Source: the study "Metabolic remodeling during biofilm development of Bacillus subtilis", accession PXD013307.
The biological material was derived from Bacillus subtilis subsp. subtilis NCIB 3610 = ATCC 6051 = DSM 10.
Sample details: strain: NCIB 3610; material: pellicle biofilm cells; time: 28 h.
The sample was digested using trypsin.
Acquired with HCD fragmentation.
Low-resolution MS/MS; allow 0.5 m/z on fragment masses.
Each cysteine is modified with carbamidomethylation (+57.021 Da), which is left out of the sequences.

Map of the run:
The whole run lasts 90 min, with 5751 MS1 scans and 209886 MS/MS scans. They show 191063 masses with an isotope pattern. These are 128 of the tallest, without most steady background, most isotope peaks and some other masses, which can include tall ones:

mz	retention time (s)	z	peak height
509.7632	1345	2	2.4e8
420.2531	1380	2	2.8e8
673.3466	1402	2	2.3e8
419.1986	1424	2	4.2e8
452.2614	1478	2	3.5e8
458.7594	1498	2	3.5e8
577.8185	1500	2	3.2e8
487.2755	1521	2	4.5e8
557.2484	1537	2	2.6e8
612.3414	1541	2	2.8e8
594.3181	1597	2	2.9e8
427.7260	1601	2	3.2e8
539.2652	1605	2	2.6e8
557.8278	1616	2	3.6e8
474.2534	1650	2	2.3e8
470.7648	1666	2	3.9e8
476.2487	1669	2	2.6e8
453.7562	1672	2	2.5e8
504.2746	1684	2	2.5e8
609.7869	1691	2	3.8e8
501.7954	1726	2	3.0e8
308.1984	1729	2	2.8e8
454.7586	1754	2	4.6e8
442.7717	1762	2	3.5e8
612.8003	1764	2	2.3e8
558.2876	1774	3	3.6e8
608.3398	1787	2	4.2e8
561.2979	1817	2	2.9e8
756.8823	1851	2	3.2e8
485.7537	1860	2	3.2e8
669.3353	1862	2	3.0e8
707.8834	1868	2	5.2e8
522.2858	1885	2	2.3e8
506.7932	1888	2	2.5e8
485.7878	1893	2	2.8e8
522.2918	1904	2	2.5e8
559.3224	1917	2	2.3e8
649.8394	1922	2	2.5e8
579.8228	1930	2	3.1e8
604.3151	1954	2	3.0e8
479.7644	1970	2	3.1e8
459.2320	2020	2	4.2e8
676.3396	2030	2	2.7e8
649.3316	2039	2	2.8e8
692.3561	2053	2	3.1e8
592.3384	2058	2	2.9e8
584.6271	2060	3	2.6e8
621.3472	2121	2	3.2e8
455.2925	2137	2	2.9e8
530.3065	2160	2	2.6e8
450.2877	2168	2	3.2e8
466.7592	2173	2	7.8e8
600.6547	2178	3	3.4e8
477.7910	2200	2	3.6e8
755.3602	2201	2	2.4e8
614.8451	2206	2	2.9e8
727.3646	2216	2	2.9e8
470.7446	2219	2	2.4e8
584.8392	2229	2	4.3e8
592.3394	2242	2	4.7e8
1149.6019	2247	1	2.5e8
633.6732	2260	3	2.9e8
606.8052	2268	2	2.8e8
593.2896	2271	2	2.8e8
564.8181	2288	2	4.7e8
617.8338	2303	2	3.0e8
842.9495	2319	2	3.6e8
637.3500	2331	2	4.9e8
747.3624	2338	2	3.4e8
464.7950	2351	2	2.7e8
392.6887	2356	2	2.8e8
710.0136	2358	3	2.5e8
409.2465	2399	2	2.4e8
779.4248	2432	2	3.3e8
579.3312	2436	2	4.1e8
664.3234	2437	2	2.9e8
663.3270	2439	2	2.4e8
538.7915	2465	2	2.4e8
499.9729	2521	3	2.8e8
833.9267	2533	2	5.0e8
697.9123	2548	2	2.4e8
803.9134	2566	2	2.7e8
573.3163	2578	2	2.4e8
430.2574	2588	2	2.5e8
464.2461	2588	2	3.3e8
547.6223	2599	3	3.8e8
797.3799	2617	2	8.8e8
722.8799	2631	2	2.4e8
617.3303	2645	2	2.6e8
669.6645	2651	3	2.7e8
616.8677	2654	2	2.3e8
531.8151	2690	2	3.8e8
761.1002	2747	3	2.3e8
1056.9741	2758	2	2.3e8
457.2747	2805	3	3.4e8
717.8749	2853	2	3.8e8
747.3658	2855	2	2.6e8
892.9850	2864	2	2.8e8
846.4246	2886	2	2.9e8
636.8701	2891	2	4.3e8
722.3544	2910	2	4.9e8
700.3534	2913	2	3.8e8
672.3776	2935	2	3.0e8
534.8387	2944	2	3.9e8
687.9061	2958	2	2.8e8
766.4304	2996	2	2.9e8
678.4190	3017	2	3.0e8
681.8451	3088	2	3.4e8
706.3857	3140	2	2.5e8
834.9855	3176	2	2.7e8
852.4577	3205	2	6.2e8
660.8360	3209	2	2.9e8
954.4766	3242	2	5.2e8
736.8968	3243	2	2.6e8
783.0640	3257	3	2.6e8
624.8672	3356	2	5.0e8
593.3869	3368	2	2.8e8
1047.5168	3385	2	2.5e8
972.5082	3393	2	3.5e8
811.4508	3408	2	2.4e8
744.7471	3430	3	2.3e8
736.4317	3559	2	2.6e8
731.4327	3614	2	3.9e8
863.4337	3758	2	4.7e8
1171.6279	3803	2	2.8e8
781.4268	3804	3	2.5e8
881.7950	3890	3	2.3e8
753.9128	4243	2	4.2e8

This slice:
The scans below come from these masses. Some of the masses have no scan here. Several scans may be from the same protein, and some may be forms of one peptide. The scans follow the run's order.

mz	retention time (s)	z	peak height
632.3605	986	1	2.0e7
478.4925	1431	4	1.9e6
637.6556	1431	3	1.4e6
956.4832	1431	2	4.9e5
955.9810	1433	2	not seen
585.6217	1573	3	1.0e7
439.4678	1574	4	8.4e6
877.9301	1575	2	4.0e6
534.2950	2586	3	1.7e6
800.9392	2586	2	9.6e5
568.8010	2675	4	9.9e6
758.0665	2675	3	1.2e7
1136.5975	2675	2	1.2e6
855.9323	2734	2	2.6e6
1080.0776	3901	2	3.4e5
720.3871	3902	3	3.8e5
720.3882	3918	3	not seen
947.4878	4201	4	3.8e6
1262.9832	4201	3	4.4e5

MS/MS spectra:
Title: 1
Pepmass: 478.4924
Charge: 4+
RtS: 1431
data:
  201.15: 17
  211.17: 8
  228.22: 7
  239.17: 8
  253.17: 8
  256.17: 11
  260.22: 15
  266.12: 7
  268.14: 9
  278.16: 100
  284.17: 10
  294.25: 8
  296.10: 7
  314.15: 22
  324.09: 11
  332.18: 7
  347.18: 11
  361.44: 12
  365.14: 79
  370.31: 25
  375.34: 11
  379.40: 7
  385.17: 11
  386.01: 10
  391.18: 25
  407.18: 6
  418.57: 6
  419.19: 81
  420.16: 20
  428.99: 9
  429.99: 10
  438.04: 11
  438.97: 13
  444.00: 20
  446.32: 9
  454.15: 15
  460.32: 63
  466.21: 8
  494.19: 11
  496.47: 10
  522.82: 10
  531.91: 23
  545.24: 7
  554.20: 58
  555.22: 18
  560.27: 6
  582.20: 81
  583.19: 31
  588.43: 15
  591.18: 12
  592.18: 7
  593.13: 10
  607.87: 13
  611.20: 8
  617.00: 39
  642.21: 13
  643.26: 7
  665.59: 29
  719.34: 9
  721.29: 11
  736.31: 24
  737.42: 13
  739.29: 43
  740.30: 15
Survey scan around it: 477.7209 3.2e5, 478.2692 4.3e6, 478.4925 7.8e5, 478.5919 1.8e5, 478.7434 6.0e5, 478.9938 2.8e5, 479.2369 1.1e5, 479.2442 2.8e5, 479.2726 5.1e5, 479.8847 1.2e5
Interpreted peaks: 284.17 y2 +HK; 385.17 y3 +T; 642.21 y6 +GAE; 739.29 y7 +P; 370.31 y7^2; 438.97 y8^2 +H; 496.47 y9^2 +D; 531.91 y10^2 +A; 588.43 y11^2 +L; 617.00 y12^2 +G; 665.59 y13^2 +P; 256.17 b2 +RV; 419.19 b3 +Y; 582.20 b4 +Y; 736.31 b6 +PG; 266.12 y2-H2O; 721.29 y7-H2O; 228.22 a2; 391.18 a3; 420.16 b3 13C; 583.19 b4 13C; 643.26 y6 13C; 737.42 b6 13C; 740.30 y7 13C
Sequences that fit: {"RVYYPGLADHPGAETHK": "near certain, 99%"}

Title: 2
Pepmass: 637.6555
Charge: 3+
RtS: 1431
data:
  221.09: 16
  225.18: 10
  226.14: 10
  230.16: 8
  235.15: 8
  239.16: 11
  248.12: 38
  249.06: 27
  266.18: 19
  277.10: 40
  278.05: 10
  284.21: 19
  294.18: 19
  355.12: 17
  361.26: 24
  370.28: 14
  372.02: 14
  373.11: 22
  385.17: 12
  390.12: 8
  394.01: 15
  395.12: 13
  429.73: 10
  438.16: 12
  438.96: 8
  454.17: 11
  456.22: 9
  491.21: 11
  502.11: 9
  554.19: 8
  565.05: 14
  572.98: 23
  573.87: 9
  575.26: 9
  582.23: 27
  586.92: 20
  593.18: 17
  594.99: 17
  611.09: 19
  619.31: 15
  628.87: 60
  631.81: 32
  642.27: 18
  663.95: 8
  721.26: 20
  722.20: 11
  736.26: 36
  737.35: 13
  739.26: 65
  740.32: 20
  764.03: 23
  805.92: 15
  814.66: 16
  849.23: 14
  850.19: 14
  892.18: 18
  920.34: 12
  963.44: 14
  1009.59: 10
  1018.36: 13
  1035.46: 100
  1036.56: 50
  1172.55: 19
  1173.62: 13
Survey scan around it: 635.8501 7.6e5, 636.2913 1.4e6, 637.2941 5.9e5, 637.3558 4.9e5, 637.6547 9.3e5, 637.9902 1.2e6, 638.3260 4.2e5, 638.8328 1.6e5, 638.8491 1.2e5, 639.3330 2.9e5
Same neutral mass as scan 1, in a different charge state and at about the same time. Recurring here: scan 1's b4, b6, y2, y3, y6, y7 and y7^2.
Interpreted peaks: 284.21 y2 +HK; 385.17 y3 +T; 642.27 y6 +GAE; 739.26 y7 +P; 370.28 y7^2; 582.23 b4; 736.26 b6 +PG; 1035.46 b9 +LAD; 1172.55 b10 +H; 586.92 b10^2; 663.95 b12^2 +PG; 764.03 b14^2 +AE; 814.66 b15^2 +T; 721.26 y7-H2O; 631.81 precursor-H2O^3; 722.20 y7-H2O 13C; 737.35 b6 13C; 740.32 y7 13C; 1036.56 b9 13C; 1173.62 b10 13C
Sequences that fit: {"RVYYPGLADHPGAETHK": "near certain, 99%"}

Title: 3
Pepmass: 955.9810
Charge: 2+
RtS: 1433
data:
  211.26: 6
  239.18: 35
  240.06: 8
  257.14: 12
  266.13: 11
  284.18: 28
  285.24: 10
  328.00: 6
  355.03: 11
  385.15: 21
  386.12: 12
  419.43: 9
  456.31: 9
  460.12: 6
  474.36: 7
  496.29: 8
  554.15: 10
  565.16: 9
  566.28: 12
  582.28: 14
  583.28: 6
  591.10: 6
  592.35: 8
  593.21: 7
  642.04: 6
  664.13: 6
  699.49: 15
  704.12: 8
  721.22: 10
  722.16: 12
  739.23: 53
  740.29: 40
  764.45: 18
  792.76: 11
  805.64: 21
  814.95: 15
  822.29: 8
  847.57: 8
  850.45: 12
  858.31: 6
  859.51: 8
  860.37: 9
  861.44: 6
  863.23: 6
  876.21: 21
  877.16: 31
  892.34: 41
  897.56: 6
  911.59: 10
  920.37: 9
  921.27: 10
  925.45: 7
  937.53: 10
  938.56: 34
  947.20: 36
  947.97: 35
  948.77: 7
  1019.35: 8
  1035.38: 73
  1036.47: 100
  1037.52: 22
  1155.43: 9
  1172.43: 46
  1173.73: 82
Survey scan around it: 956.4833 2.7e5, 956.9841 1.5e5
The same neutral mass as scan 2, at another charge and at about the same time. The peaks in common include scan 2's b4, b9, b10, y2, y3, y6 and y7.
Interpreted peaks: 284.18 y2 +HK; 385.15 y3 +T; 642.04 y6 +GAE; 739.23 y7 +P; 876.21 y8 +H; 496.29 y9^2 +D; 582.28 b4; 920.37 b8; 1035.38 b9 +D; 1172.43 b10 +H; 699.49 b13^2 +PGA; 266.13 y2-H2O; 721.22 y7-H2O; 722.16 y7-NH3; 858.31 y8-H2O; 565.16 b4-NH3; 1155.43 b10-NH3; 554.15 a4; 947.20 precursor-H2O^2; 583.28 b4 13C
Sequences that fit: {"RVYYPGLADHPGAETHK": "near certain, 99%"}

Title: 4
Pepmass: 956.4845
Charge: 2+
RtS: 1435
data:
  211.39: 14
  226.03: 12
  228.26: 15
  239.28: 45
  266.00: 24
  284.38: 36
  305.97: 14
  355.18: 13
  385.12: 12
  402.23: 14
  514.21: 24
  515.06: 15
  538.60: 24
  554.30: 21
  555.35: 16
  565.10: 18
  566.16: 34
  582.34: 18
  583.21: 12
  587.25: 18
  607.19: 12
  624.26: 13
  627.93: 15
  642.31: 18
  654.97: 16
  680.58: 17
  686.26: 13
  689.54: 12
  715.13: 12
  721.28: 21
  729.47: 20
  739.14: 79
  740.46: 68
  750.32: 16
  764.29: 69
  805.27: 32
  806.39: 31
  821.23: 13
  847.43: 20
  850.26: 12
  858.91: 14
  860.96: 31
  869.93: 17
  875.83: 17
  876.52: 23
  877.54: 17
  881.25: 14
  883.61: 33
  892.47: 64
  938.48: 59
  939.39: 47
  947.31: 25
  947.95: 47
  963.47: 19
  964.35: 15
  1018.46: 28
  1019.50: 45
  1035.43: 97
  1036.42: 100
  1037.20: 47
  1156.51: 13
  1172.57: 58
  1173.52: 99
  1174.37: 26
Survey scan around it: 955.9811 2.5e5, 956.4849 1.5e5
Interpreted peaks: 284.38 y2 +HK; 385.12 y3 +T; 514.21 y4 +E; 642.31 y6 +GA; 739.14 y7 +P; 876.52 y8 +H; 582.34 b4; 1035.43 b9; 1172.57 b10 +H; 624.26 y6-H2O; 721.28 y7-H2O; 402.23 b3-NH3; 565.10 b4-NH3; 1018.46 b9-NH3; 228.26 a2; 554.30 a4
Sequences that fit: {"RVYYPGLADHPGAETHK via the M+1 peak": "near certain, 99%"}

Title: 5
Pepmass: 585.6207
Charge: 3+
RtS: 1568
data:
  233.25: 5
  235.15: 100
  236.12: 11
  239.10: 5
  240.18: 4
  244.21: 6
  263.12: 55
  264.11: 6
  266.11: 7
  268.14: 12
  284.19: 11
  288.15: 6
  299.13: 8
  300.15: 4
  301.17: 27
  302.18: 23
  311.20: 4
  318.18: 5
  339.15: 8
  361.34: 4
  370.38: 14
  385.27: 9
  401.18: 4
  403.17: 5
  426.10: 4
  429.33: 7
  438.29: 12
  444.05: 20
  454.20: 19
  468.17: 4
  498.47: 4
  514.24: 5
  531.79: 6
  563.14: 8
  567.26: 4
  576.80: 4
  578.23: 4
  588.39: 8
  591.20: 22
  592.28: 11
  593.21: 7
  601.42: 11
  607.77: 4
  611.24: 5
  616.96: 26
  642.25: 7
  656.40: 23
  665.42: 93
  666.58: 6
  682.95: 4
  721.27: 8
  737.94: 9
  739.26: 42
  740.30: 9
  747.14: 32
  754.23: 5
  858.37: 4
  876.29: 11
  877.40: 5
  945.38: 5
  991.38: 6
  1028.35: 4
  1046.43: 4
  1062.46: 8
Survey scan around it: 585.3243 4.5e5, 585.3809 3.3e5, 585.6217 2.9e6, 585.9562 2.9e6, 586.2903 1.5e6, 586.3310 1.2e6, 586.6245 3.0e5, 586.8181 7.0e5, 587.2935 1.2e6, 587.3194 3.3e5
Relative to scan 1, the neutral mass is about 156.10 Da lighter. Recurring here: scan 1's y3, y6, y7, y7^2, y10^2, y11^2, y12^2 and y13^2. Moved by the same mass: scan 1's b3 to 263.12 (b2 here), b4 to 426.10 (b3 here).
Interpreted peaks: 284.19 y2 +HK; 385.27 y3 +T; 514.24 y4 +E; 642.25 y6 +GA; 739.26 y7 +P; 370.38 y7^2; 876.29 y8 +H; 991.38 y9 +D; 1062.46 y10 +A; 531.79 y10^2; 588.39 y11^2 +L; 616.96 y12^2 +G; 665.42 y13^2 +P; 444.05 y13^3; 747.14 y14^2 +Y; 263.12 b2 +VY; 426.10 b3 +Y; 266.11 y2-H2O; 567.26 y5-H2O; 721.27 y7-H2O; 656.40 y13-H2O^2; 737.94 y14-H2O^2; 235.15 a2; 740.30 y7 13C; 877.40 y8 13C
Sequences that fit: {"VYYPGLADHPGAETHK": "near certain, 99%"}

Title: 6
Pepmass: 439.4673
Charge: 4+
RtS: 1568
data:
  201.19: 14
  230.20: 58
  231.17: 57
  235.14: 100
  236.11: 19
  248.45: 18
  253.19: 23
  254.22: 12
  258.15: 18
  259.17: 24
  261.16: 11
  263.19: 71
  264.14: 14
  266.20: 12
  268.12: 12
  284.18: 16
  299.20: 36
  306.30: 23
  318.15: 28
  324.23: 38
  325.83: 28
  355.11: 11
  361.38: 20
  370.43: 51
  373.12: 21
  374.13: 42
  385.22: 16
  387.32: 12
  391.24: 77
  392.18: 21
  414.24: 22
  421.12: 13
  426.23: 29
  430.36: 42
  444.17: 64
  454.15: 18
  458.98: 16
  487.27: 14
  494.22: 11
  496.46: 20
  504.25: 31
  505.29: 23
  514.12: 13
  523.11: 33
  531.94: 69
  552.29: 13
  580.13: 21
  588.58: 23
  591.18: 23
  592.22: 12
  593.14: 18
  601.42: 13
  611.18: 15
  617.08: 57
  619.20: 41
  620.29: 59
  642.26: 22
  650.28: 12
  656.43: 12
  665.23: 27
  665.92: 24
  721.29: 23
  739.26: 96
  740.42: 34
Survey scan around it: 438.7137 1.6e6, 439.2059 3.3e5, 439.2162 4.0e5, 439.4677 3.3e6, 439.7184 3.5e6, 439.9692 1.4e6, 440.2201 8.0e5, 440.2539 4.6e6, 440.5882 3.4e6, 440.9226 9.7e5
Same neutral mass as scan 5, in a different charge state and at about the same time. Recurring here: that scan's y3, y4, y6, y7, y10^2, y11^2, y12^2 and y13^3.
Interpreted peaks: 284.18 y2 +HK; 385.22 y3 +T; 514.12 y4 +E; 642.26 y6 +GA; 739.26 y7 +P; 496.46 y9^2 +DH; 531.94 y10^2 +A; 588.58 y11^2 +L; 617.08 y12^2 +G; 444.17 y13^3 +P; 263.19 b2 +VY; 426.23 b3 +Y; 523.11 b4 +P; 580.13 b5 +G; 235.14 a2; 740.42 y7 13C
Sequences that fit: {"VYYPGLADHPGAETHK": "near certain, 99%"}

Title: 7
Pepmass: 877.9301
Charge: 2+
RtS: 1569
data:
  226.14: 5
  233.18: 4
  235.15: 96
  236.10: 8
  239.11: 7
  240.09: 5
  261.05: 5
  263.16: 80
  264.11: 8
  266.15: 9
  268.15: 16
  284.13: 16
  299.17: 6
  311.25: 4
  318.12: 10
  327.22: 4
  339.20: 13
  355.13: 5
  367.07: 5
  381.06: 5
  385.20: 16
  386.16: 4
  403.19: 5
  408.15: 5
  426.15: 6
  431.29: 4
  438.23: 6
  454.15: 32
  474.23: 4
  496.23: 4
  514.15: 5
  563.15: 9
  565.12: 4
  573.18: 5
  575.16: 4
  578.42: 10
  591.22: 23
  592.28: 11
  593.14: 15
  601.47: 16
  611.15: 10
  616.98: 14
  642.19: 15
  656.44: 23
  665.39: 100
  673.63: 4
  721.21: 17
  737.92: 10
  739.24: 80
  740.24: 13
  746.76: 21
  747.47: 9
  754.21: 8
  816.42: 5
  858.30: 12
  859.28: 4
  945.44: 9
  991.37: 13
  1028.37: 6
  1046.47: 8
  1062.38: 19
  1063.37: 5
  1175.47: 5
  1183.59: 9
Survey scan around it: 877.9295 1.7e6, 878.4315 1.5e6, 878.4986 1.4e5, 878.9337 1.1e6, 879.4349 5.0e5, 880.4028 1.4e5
The same neutral mass as scan 5, at another charge and at about the same time. Recurring here: scan 5's y4, y6, y7, y9, y10, y12^2, y13^2 and y14^2.
Interpreted peaks: 284.13 y2 +HK; 385.20 y3 +T; 514.15 y4 +E; 642.19 y6 +GA; 739.24 y7 +P; 991.37 y9 +DH; 1062.38 y10 +A; 1175.47 y11 +L; 616.98 y12^2 +G; 665.39 y13^2 +P; 746.76 y14^2 +Y; 263.16 b2 +VY; 426.15 b3 +Y; 266.15 y2-H2O; 367.07 y3-H2O; 721.21 y7-H2O; 858.30 y8-H2O; 656.44 y13-H2O^2; 737.92 y14-H2O^2; 408.15 b3-H2O; 563.15 b5-NH3; 235.15 a2; 386.16 y3 13C; 740.24 y7 13C; 1063.37 y10 13C
Sequences that fit: {"VYYPGLADHPGAETHK": "near certain, 99%"}

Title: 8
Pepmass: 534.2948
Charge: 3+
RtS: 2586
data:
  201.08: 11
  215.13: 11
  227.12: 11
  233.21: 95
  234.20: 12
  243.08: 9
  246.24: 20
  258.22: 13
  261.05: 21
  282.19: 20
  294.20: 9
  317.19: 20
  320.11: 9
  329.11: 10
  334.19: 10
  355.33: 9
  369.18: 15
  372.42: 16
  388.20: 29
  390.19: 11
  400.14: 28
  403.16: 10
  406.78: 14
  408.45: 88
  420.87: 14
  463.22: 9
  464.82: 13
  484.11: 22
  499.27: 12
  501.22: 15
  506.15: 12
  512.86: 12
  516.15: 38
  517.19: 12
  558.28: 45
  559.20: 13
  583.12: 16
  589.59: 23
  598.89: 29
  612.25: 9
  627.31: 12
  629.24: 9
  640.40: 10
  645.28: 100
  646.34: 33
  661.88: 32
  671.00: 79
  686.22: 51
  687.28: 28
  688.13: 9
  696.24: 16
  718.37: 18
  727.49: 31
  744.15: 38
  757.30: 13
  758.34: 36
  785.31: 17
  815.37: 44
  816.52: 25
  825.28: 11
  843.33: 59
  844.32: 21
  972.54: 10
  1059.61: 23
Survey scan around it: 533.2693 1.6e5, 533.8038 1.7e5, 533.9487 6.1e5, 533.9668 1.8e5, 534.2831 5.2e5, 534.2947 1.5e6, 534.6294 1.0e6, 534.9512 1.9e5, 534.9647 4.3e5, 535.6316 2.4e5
Interpreted peaks: 246.24 y2 +VK; 317.19 y3 +A; 388.20 y4 +A; 501.22 y5 +L; 558.28 y6 +G; 645.28 y7 +S; 758.34 y8 +L; 972.54 y10 +DV; 1059.61 y11 +S; 598.89 y12^2 +H; 671.00 y14^2 +SG; 727.49 y15^2 +L; 261.05 b2 +FL; 629.24 b6; 744.15 b7 +D; 843.33 b8 +V; 243.08 b2-H2O; 825.28 b8-H2O; 233.21 a2; 320.11 a3; 627.31 y13^2 or y7-H2O; 559.20 y6 13C; 646.34 y7 13C; 844.32 b8 13C
Sequences that fit: {"FLSGHSDVLSGLAAVK": "near certain, 99%"}

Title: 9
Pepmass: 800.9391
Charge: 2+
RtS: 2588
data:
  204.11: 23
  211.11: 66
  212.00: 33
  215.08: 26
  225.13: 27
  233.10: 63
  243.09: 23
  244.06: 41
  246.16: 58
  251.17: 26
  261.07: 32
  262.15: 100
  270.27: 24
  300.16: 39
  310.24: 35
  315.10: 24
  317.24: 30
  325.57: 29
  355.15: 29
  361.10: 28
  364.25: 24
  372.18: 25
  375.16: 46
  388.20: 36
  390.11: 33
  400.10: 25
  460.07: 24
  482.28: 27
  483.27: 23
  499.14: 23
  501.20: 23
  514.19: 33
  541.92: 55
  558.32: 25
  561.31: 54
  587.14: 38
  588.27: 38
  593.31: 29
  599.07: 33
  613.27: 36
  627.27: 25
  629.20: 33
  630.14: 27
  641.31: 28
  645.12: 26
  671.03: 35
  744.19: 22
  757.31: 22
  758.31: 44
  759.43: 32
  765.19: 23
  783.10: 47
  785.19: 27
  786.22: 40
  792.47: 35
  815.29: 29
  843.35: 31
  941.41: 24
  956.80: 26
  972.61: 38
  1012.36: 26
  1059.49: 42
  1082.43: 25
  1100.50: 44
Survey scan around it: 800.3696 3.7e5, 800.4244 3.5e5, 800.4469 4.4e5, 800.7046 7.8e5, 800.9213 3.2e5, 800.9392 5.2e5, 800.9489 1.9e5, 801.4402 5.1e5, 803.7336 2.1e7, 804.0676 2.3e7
Same neutral mass as scan 8, at another charge and at about the same time. Shared peaks include that scan's y5, y6, y7, y8, y10, y11, y12^2 and y14^2.
Interpreted peaks: 246.16 y2 +VK; 317.24 y3 +A; 388.20 y4 +A; 501.20 y5 +L; 558.32 y6 +G; 645.12 y7 +S; 758.31 y8 +L; 972.61 y10 +DV; 1059.49 y11 +S; 599.07 y12^2 +H; 671.03 y14^2 +SG; 261.07 b2 +FL; 629.20 b6; 744.19 b7 +D; 843.35 b8 +V; 1100.50 b11 +LSG; 243.09 b2-H2O; 1082.43 b11-H2O; 233.10 a2; 627.27 y13^2 or y7-H2O
Sequences that fit: {"FLSGHSDVLSGLAAVK": "near certain, 99%"}

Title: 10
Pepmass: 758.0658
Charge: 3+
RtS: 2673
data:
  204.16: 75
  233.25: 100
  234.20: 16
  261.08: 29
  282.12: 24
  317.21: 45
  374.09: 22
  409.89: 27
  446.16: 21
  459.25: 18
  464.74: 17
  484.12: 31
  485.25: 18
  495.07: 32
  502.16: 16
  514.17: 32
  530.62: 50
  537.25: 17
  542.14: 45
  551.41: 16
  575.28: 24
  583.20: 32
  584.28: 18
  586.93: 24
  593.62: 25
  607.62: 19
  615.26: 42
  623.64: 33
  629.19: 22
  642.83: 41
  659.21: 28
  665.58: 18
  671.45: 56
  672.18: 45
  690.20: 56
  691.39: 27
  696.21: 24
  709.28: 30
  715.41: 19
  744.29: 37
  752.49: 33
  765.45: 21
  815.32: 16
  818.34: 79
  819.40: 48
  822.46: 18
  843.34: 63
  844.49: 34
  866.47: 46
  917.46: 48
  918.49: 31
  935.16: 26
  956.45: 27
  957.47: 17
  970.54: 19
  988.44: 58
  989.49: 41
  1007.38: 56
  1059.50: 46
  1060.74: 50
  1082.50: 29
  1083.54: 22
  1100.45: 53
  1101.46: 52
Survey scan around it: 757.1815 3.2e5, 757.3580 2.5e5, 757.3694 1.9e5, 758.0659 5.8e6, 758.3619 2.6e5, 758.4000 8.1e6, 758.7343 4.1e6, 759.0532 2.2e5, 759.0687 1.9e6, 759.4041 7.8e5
Against scan 9, this peptide measures about 671.31 Da heavier. Shared peaks include scan 9's b2, b6, b7, b8 and b11. Moved by the same mass: that scan's y2 to 917.46 (y8 here), y3 to 988.44 (y9 here), y4 to 1059.50 (y10 here).
Interpreted peaks: 204.16 y2 +GK; 317.21 y3 +L; 446.16 y4 +E; 575.28 y5 +E; 690.20 y6 +D; 818.34 y7 +K; 409.89 y7^2; 917.46 y8 +V; 459.25 y8^2; 988.44 y9 +A; 1059.50 y10 +A; 586.93 y11^2 +L; 615.26 y12^2 +G; 659.21 y13^2 +S; 715.41 y14^2 +L; 822.46 y16^2 +DV; 623.64 y18^3 +HS; 671.45 y20^3 +SG; 261.08 b2 +FL; 542.14 b5 +SGH; 629.19 b6 +S; 744.29 b7 +D; 843.34 b8 +V; 956.45 b9 +L; 1100.45 b11 +SG; 607.62 b12^2 +L; 642.83 b13^2 +A; 1082.50 b11-H2O; 815.32 a8; 709.28 y21^3 or b21^3; 691.39 y6 13C; 819.40 y7 13C; 844.49 b8 13C; 918.49 y8 13C; 957.47 b9 13C; 989.49 y9 13C; 1083.54 b11-H2O 13C
Sequences that fit: {"FLSGHSDVLSGLAAVKDEELGK": "near certain, 99%"}

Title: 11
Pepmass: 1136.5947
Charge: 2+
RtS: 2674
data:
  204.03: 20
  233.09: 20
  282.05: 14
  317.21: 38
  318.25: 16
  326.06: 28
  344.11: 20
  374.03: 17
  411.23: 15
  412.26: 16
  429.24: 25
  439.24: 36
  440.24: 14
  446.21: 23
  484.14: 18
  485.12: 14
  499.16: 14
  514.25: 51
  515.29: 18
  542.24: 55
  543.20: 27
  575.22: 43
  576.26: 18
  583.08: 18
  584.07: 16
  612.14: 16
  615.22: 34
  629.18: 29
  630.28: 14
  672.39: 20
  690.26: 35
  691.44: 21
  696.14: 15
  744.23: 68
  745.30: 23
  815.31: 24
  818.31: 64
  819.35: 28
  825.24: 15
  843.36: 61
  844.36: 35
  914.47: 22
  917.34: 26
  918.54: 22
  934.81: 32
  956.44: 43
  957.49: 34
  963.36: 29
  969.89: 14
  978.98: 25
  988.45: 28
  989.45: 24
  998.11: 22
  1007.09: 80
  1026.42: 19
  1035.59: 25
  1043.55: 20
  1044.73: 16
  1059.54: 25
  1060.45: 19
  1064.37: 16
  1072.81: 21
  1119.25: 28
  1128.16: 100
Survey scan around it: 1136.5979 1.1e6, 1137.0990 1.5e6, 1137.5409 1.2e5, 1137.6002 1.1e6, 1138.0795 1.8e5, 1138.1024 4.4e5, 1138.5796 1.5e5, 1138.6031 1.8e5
Same neutral mass as scan 10, in a different charge state and at about the same time. Shared peaks include that scan's y4, y5, y6, y7, y8, y9, y10 and y12^2.
Interpreted peaks: 204.03 y2 +GK; 317.21 y3 +L; 446.21 y4 +E; 575.22 y5 +E; 690.26 y6 +D; 818.31 y7 +K; 917.34 y8 +V; 988.45 y9 +A; 1059.54 y10 +A; 615.22 y12^2 +GL; 934.81 y18^2; 542.24 b5; 629.18 b6 +S; 744.23 b7 +D; 843.36 b8 +V; 956.44 b9 +L; 1043.55 b10 +S; 825.24 b8-H2O; 233.09 a2; 514.25 a5; 815.31 a8; 576.26 y5 13C; 630.28 b6 13C; 691.44 y6 13C; 745.30 b7 13C; 819.35 y7 13C; 844.36 b8 13C; 957.49 b9 13C; 1044.73 b10 13C; 1060.45 y10 13C
Sequences that fit: {"FLSGHSDVLSGLAAVKDEELGK": "near certain, 99%"}

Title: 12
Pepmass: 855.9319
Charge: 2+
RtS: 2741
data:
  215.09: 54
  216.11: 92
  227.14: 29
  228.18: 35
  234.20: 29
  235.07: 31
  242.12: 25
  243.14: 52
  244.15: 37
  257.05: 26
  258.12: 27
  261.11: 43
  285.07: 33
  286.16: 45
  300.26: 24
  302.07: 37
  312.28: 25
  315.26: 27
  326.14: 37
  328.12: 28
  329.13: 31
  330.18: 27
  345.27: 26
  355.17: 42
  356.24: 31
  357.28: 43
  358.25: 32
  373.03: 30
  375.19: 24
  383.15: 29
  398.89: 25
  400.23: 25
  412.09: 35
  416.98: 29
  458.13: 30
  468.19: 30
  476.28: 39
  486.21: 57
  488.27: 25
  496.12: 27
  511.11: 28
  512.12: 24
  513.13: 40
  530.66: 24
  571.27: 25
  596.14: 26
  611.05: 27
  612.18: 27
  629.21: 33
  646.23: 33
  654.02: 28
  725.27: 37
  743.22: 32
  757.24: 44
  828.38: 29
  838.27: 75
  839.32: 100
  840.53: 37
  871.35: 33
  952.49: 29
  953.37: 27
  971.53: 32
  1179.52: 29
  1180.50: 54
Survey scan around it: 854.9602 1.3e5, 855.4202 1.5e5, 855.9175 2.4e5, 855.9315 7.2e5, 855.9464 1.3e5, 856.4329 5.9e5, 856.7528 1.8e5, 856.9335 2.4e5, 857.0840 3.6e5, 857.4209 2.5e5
Interpreted peaks: 234.20 y2 +SK; 476.28 y4 +LE; 839.32 y7 +SFE; 952.49 y8 +L; 1179.52 y11 +GAV; 216.11 b2 +SQ; 345.27 y3-H2O; 285.07 b3-H2O; 286.16 b3-NH3; 571.27 b7-H2O
Sequences that fit: {"SQSTGAGAVLSFELESK": "very likely, 90%"}

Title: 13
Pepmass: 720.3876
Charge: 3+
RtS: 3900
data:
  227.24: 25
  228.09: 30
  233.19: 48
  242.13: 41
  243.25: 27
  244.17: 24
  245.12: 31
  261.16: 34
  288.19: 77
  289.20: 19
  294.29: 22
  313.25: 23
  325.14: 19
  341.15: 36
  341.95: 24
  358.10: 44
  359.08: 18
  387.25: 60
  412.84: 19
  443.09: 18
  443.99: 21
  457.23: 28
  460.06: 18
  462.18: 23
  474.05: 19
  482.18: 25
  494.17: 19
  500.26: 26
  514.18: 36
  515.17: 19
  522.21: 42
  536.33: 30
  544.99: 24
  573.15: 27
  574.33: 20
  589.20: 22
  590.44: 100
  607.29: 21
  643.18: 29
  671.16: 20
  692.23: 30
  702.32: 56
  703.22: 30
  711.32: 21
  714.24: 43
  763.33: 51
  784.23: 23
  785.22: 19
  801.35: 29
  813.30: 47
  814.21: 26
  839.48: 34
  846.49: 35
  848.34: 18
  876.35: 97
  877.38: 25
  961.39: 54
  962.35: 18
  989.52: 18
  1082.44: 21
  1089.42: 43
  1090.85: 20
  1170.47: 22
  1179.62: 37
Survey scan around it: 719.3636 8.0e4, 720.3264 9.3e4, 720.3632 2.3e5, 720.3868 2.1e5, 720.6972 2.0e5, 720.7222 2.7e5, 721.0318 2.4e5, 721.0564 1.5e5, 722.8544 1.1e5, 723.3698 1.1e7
Interpreted peaks: 288.19 y2 +LR; 387.25 y3 +V; 500.26 y4 +L; 846.49 y6 +CW; 961.39 y7 +D; 1089.42 y8 +Q; 242.13 b2 +LQ; 702.32 b7; 801.35 b8 +V; 703.22 b7 13C; 962.35 y7 13C
Sequences that fit: {"LQNAFGAVLGVQDCWLVLR": "near certain, 99%"}

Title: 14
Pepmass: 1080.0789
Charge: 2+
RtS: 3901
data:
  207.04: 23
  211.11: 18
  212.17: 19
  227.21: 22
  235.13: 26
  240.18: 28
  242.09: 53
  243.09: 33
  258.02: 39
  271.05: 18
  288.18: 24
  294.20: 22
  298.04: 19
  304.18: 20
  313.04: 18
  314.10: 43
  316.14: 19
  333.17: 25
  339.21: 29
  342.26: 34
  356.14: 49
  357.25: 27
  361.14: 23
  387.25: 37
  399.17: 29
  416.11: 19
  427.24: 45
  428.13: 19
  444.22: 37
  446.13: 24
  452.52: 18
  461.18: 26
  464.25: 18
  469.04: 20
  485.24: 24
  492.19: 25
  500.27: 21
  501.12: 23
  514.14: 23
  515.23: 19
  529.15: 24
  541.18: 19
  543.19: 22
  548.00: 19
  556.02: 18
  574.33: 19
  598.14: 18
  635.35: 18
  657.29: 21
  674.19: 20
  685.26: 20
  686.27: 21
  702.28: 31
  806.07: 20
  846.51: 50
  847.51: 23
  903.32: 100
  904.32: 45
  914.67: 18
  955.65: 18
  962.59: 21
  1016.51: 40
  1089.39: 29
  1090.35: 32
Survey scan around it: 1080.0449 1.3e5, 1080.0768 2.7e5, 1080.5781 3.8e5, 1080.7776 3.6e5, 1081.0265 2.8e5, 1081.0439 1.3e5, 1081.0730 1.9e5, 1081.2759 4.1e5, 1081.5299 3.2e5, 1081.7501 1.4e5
Same neutral mass as scan 13, at another charge and at about the same time. The peaks in common include scan 13's b2, b7, y2, y3, y4, y6 and y8.
Interpreted peaks: 288.18 y2 +LR; 387.25 y3 +V; 500.27 y4 +L; 686.27 y5 +W; 846.51 y6 +C; 1089.39 y8 +QD; 242.09 b2 +LQ; 356.14 b3 +N; 427.24 b4 +A; 574.33 b5 +F; 702.28 b7 +GA; 339.21 b3-NH3; 685.26 b7-NH3; 399.17 a4; 847.51 y6 13C
Sequences that fit: {"LQNAFGAVLGVQDCWLVLR": "near certain, 99%"}

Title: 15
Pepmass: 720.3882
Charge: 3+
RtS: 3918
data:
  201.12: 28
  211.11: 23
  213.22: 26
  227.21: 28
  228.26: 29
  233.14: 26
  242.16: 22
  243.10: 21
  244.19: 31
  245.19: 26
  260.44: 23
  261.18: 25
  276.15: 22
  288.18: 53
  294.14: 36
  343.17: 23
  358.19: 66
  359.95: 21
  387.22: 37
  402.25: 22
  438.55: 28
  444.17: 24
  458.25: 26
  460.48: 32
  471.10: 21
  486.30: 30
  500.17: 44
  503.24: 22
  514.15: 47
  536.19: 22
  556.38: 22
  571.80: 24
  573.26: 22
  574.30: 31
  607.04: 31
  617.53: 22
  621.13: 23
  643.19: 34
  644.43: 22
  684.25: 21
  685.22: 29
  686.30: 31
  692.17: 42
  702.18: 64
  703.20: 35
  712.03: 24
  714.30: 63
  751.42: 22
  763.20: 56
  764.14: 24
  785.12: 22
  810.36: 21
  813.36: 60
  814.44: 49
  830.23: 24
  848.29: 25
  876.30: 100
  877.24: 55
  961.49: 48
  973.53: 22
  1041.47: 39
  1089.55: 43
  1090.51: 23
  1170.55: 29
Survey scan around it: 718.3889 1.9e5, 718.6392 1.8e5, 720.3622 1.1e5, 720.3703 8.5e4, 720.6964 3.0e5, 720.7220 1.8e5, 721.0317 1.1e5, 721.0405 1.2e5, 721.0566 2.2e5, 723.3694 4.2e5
The same neutral mass as scan 14, at another charge and at about the same time. The peaks in common include that scan's b2, b5, b7, y2, y3, y4, y5 and y8.
Interpreted peaks: 288.18 y2 +LR; 387.22 y3 +V; 500.17 y4 +L; 686.30 y5 +W; 961.49 y7 +DC; 1089.55 y8 +Q; 242.16 b2 +LQ; 574.30 b5 +NAF; 702.18 b7 +GA; 458.25 b9^2 +VL; 486.30 b10^2 +G; 830.23 b15^2; 684.25 b7-H2O; 685.22 b7-NH3; 714.30 precursor-H2O^3; 703.20 b7 13C; 1090.51 y8 13C
Sequences that fit: {"LQNAFGAVLGVQDCWLVLR": "near certain, 99%"}

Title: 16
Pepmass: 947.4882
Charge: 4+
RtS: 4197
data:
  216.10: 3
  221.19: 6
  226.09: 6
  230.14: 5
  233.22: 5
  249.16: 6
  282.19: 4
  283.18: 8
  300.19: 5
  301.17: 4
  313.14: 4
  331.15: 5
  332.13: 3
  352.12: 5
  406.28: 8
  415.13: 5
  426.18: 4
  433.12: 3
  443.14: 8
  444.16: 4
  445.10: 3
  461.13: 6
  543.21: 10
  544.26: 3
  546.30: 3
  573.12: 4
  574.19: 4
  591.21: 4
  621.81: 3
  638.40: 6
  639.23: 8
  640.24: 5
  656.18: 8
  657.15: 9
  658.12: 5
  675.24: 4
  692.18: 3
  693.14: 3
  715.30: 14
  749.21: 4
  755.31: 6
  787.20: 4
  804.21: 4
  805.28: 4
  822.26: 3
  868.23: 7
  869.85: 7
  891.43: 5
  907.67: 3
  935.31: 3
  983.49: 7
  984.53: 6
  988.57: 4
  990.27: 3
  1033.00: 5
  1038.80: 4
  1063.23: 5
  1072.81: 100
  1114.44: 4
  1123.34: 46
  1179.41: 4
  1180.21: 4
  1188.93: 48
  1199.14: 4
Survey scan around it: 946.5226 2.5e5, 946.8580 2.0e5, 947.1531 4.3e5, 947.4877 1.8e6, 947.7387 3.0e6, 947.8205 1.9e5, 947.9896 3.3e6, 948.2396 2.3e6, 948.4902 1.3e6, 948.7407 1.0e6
Interpreted peaks: 406.28 y4; 543.21 y5 +H; 656.18 y6 +L; 755.31 y7 +V; 983.49 y9 +DI; 715.30 y20^3; 461.13 b4; 574.19 b5 +L; 675.24 b6 +T; 822.26 b7 +F; 935.31 b8 +L; 230.14 y2-H2O; 226.09 b2-H2O; 443.14 b4-H2O; 657.15 b6-H2O; 804.21 b7-H2O; 805.28 b7-NH3; 216.10 a2; 544.26 y5 13C; 984.53 y9 13C
Sequences that fit: {"ENGCLTFLDNTFMTPALQRPLDLGVDIVLHSATK": "very likely, 90%"}

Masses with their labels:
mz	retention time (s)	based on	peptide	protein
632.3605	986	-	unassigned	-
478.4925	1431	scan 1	RVYYPGLADHPGAETHK	metC
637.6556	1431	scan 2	RVYYPGLADHPGAETHK	metC
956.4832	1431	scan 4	RVYYPGLADHPGAETHK via the M+1 peak	metC
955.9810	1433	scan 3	RVYYPGLADHPGAETHK	metC
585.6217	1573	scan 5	VYYPGLADHPGAETHK	metC
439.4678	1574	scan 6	VYYPGLADHPGAETHK	metC
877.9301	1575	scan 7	VYYPGLADHPGAETHK	metC
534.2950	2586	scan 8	FLSGHSDVLSGLAAVK	metC
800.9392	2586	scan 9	FLSGHSDVLSGLAAVK	metC
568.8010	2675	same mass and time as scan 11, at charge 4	FLSGHSDVLSGLAAVKDEELGK	metC
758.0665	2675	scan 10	FLSGHSDVLSGLAAVKDEELGK	metC
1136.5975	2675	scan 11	FLSGHSDVLSGLAAVKDEELGK	metC
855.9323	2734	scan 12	SQSTGAGAVLSFELESK	metC
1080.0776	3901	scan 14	LQNAFGAVLGVQDCWLVLR	metC
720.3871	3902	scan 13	LQNAFGAVLGVQDCWLVLR	metC
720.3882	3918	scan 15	LQNAFGAVLGVQDCWLVLR	metC
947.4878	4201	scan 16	ENGCLTFLDNTFMTPALQRPLDLGVDIVLHSATK	metC
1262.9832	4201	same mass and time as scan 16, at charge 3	ENGCLTFLDNTFMTPALQRPLDLGVDIVLHSATK	metC

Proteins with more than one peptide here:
- Scans 1, 2, 3, 4, 5, 6, 7, 8, 9, 10, 11, 12, 13, 14, 15 and 16: 7 peptides of Cystathionine beta-lyase MetC (metC, O31632). These scans cover residues 167-222, 227-245 and 276-309 of its 390 residues.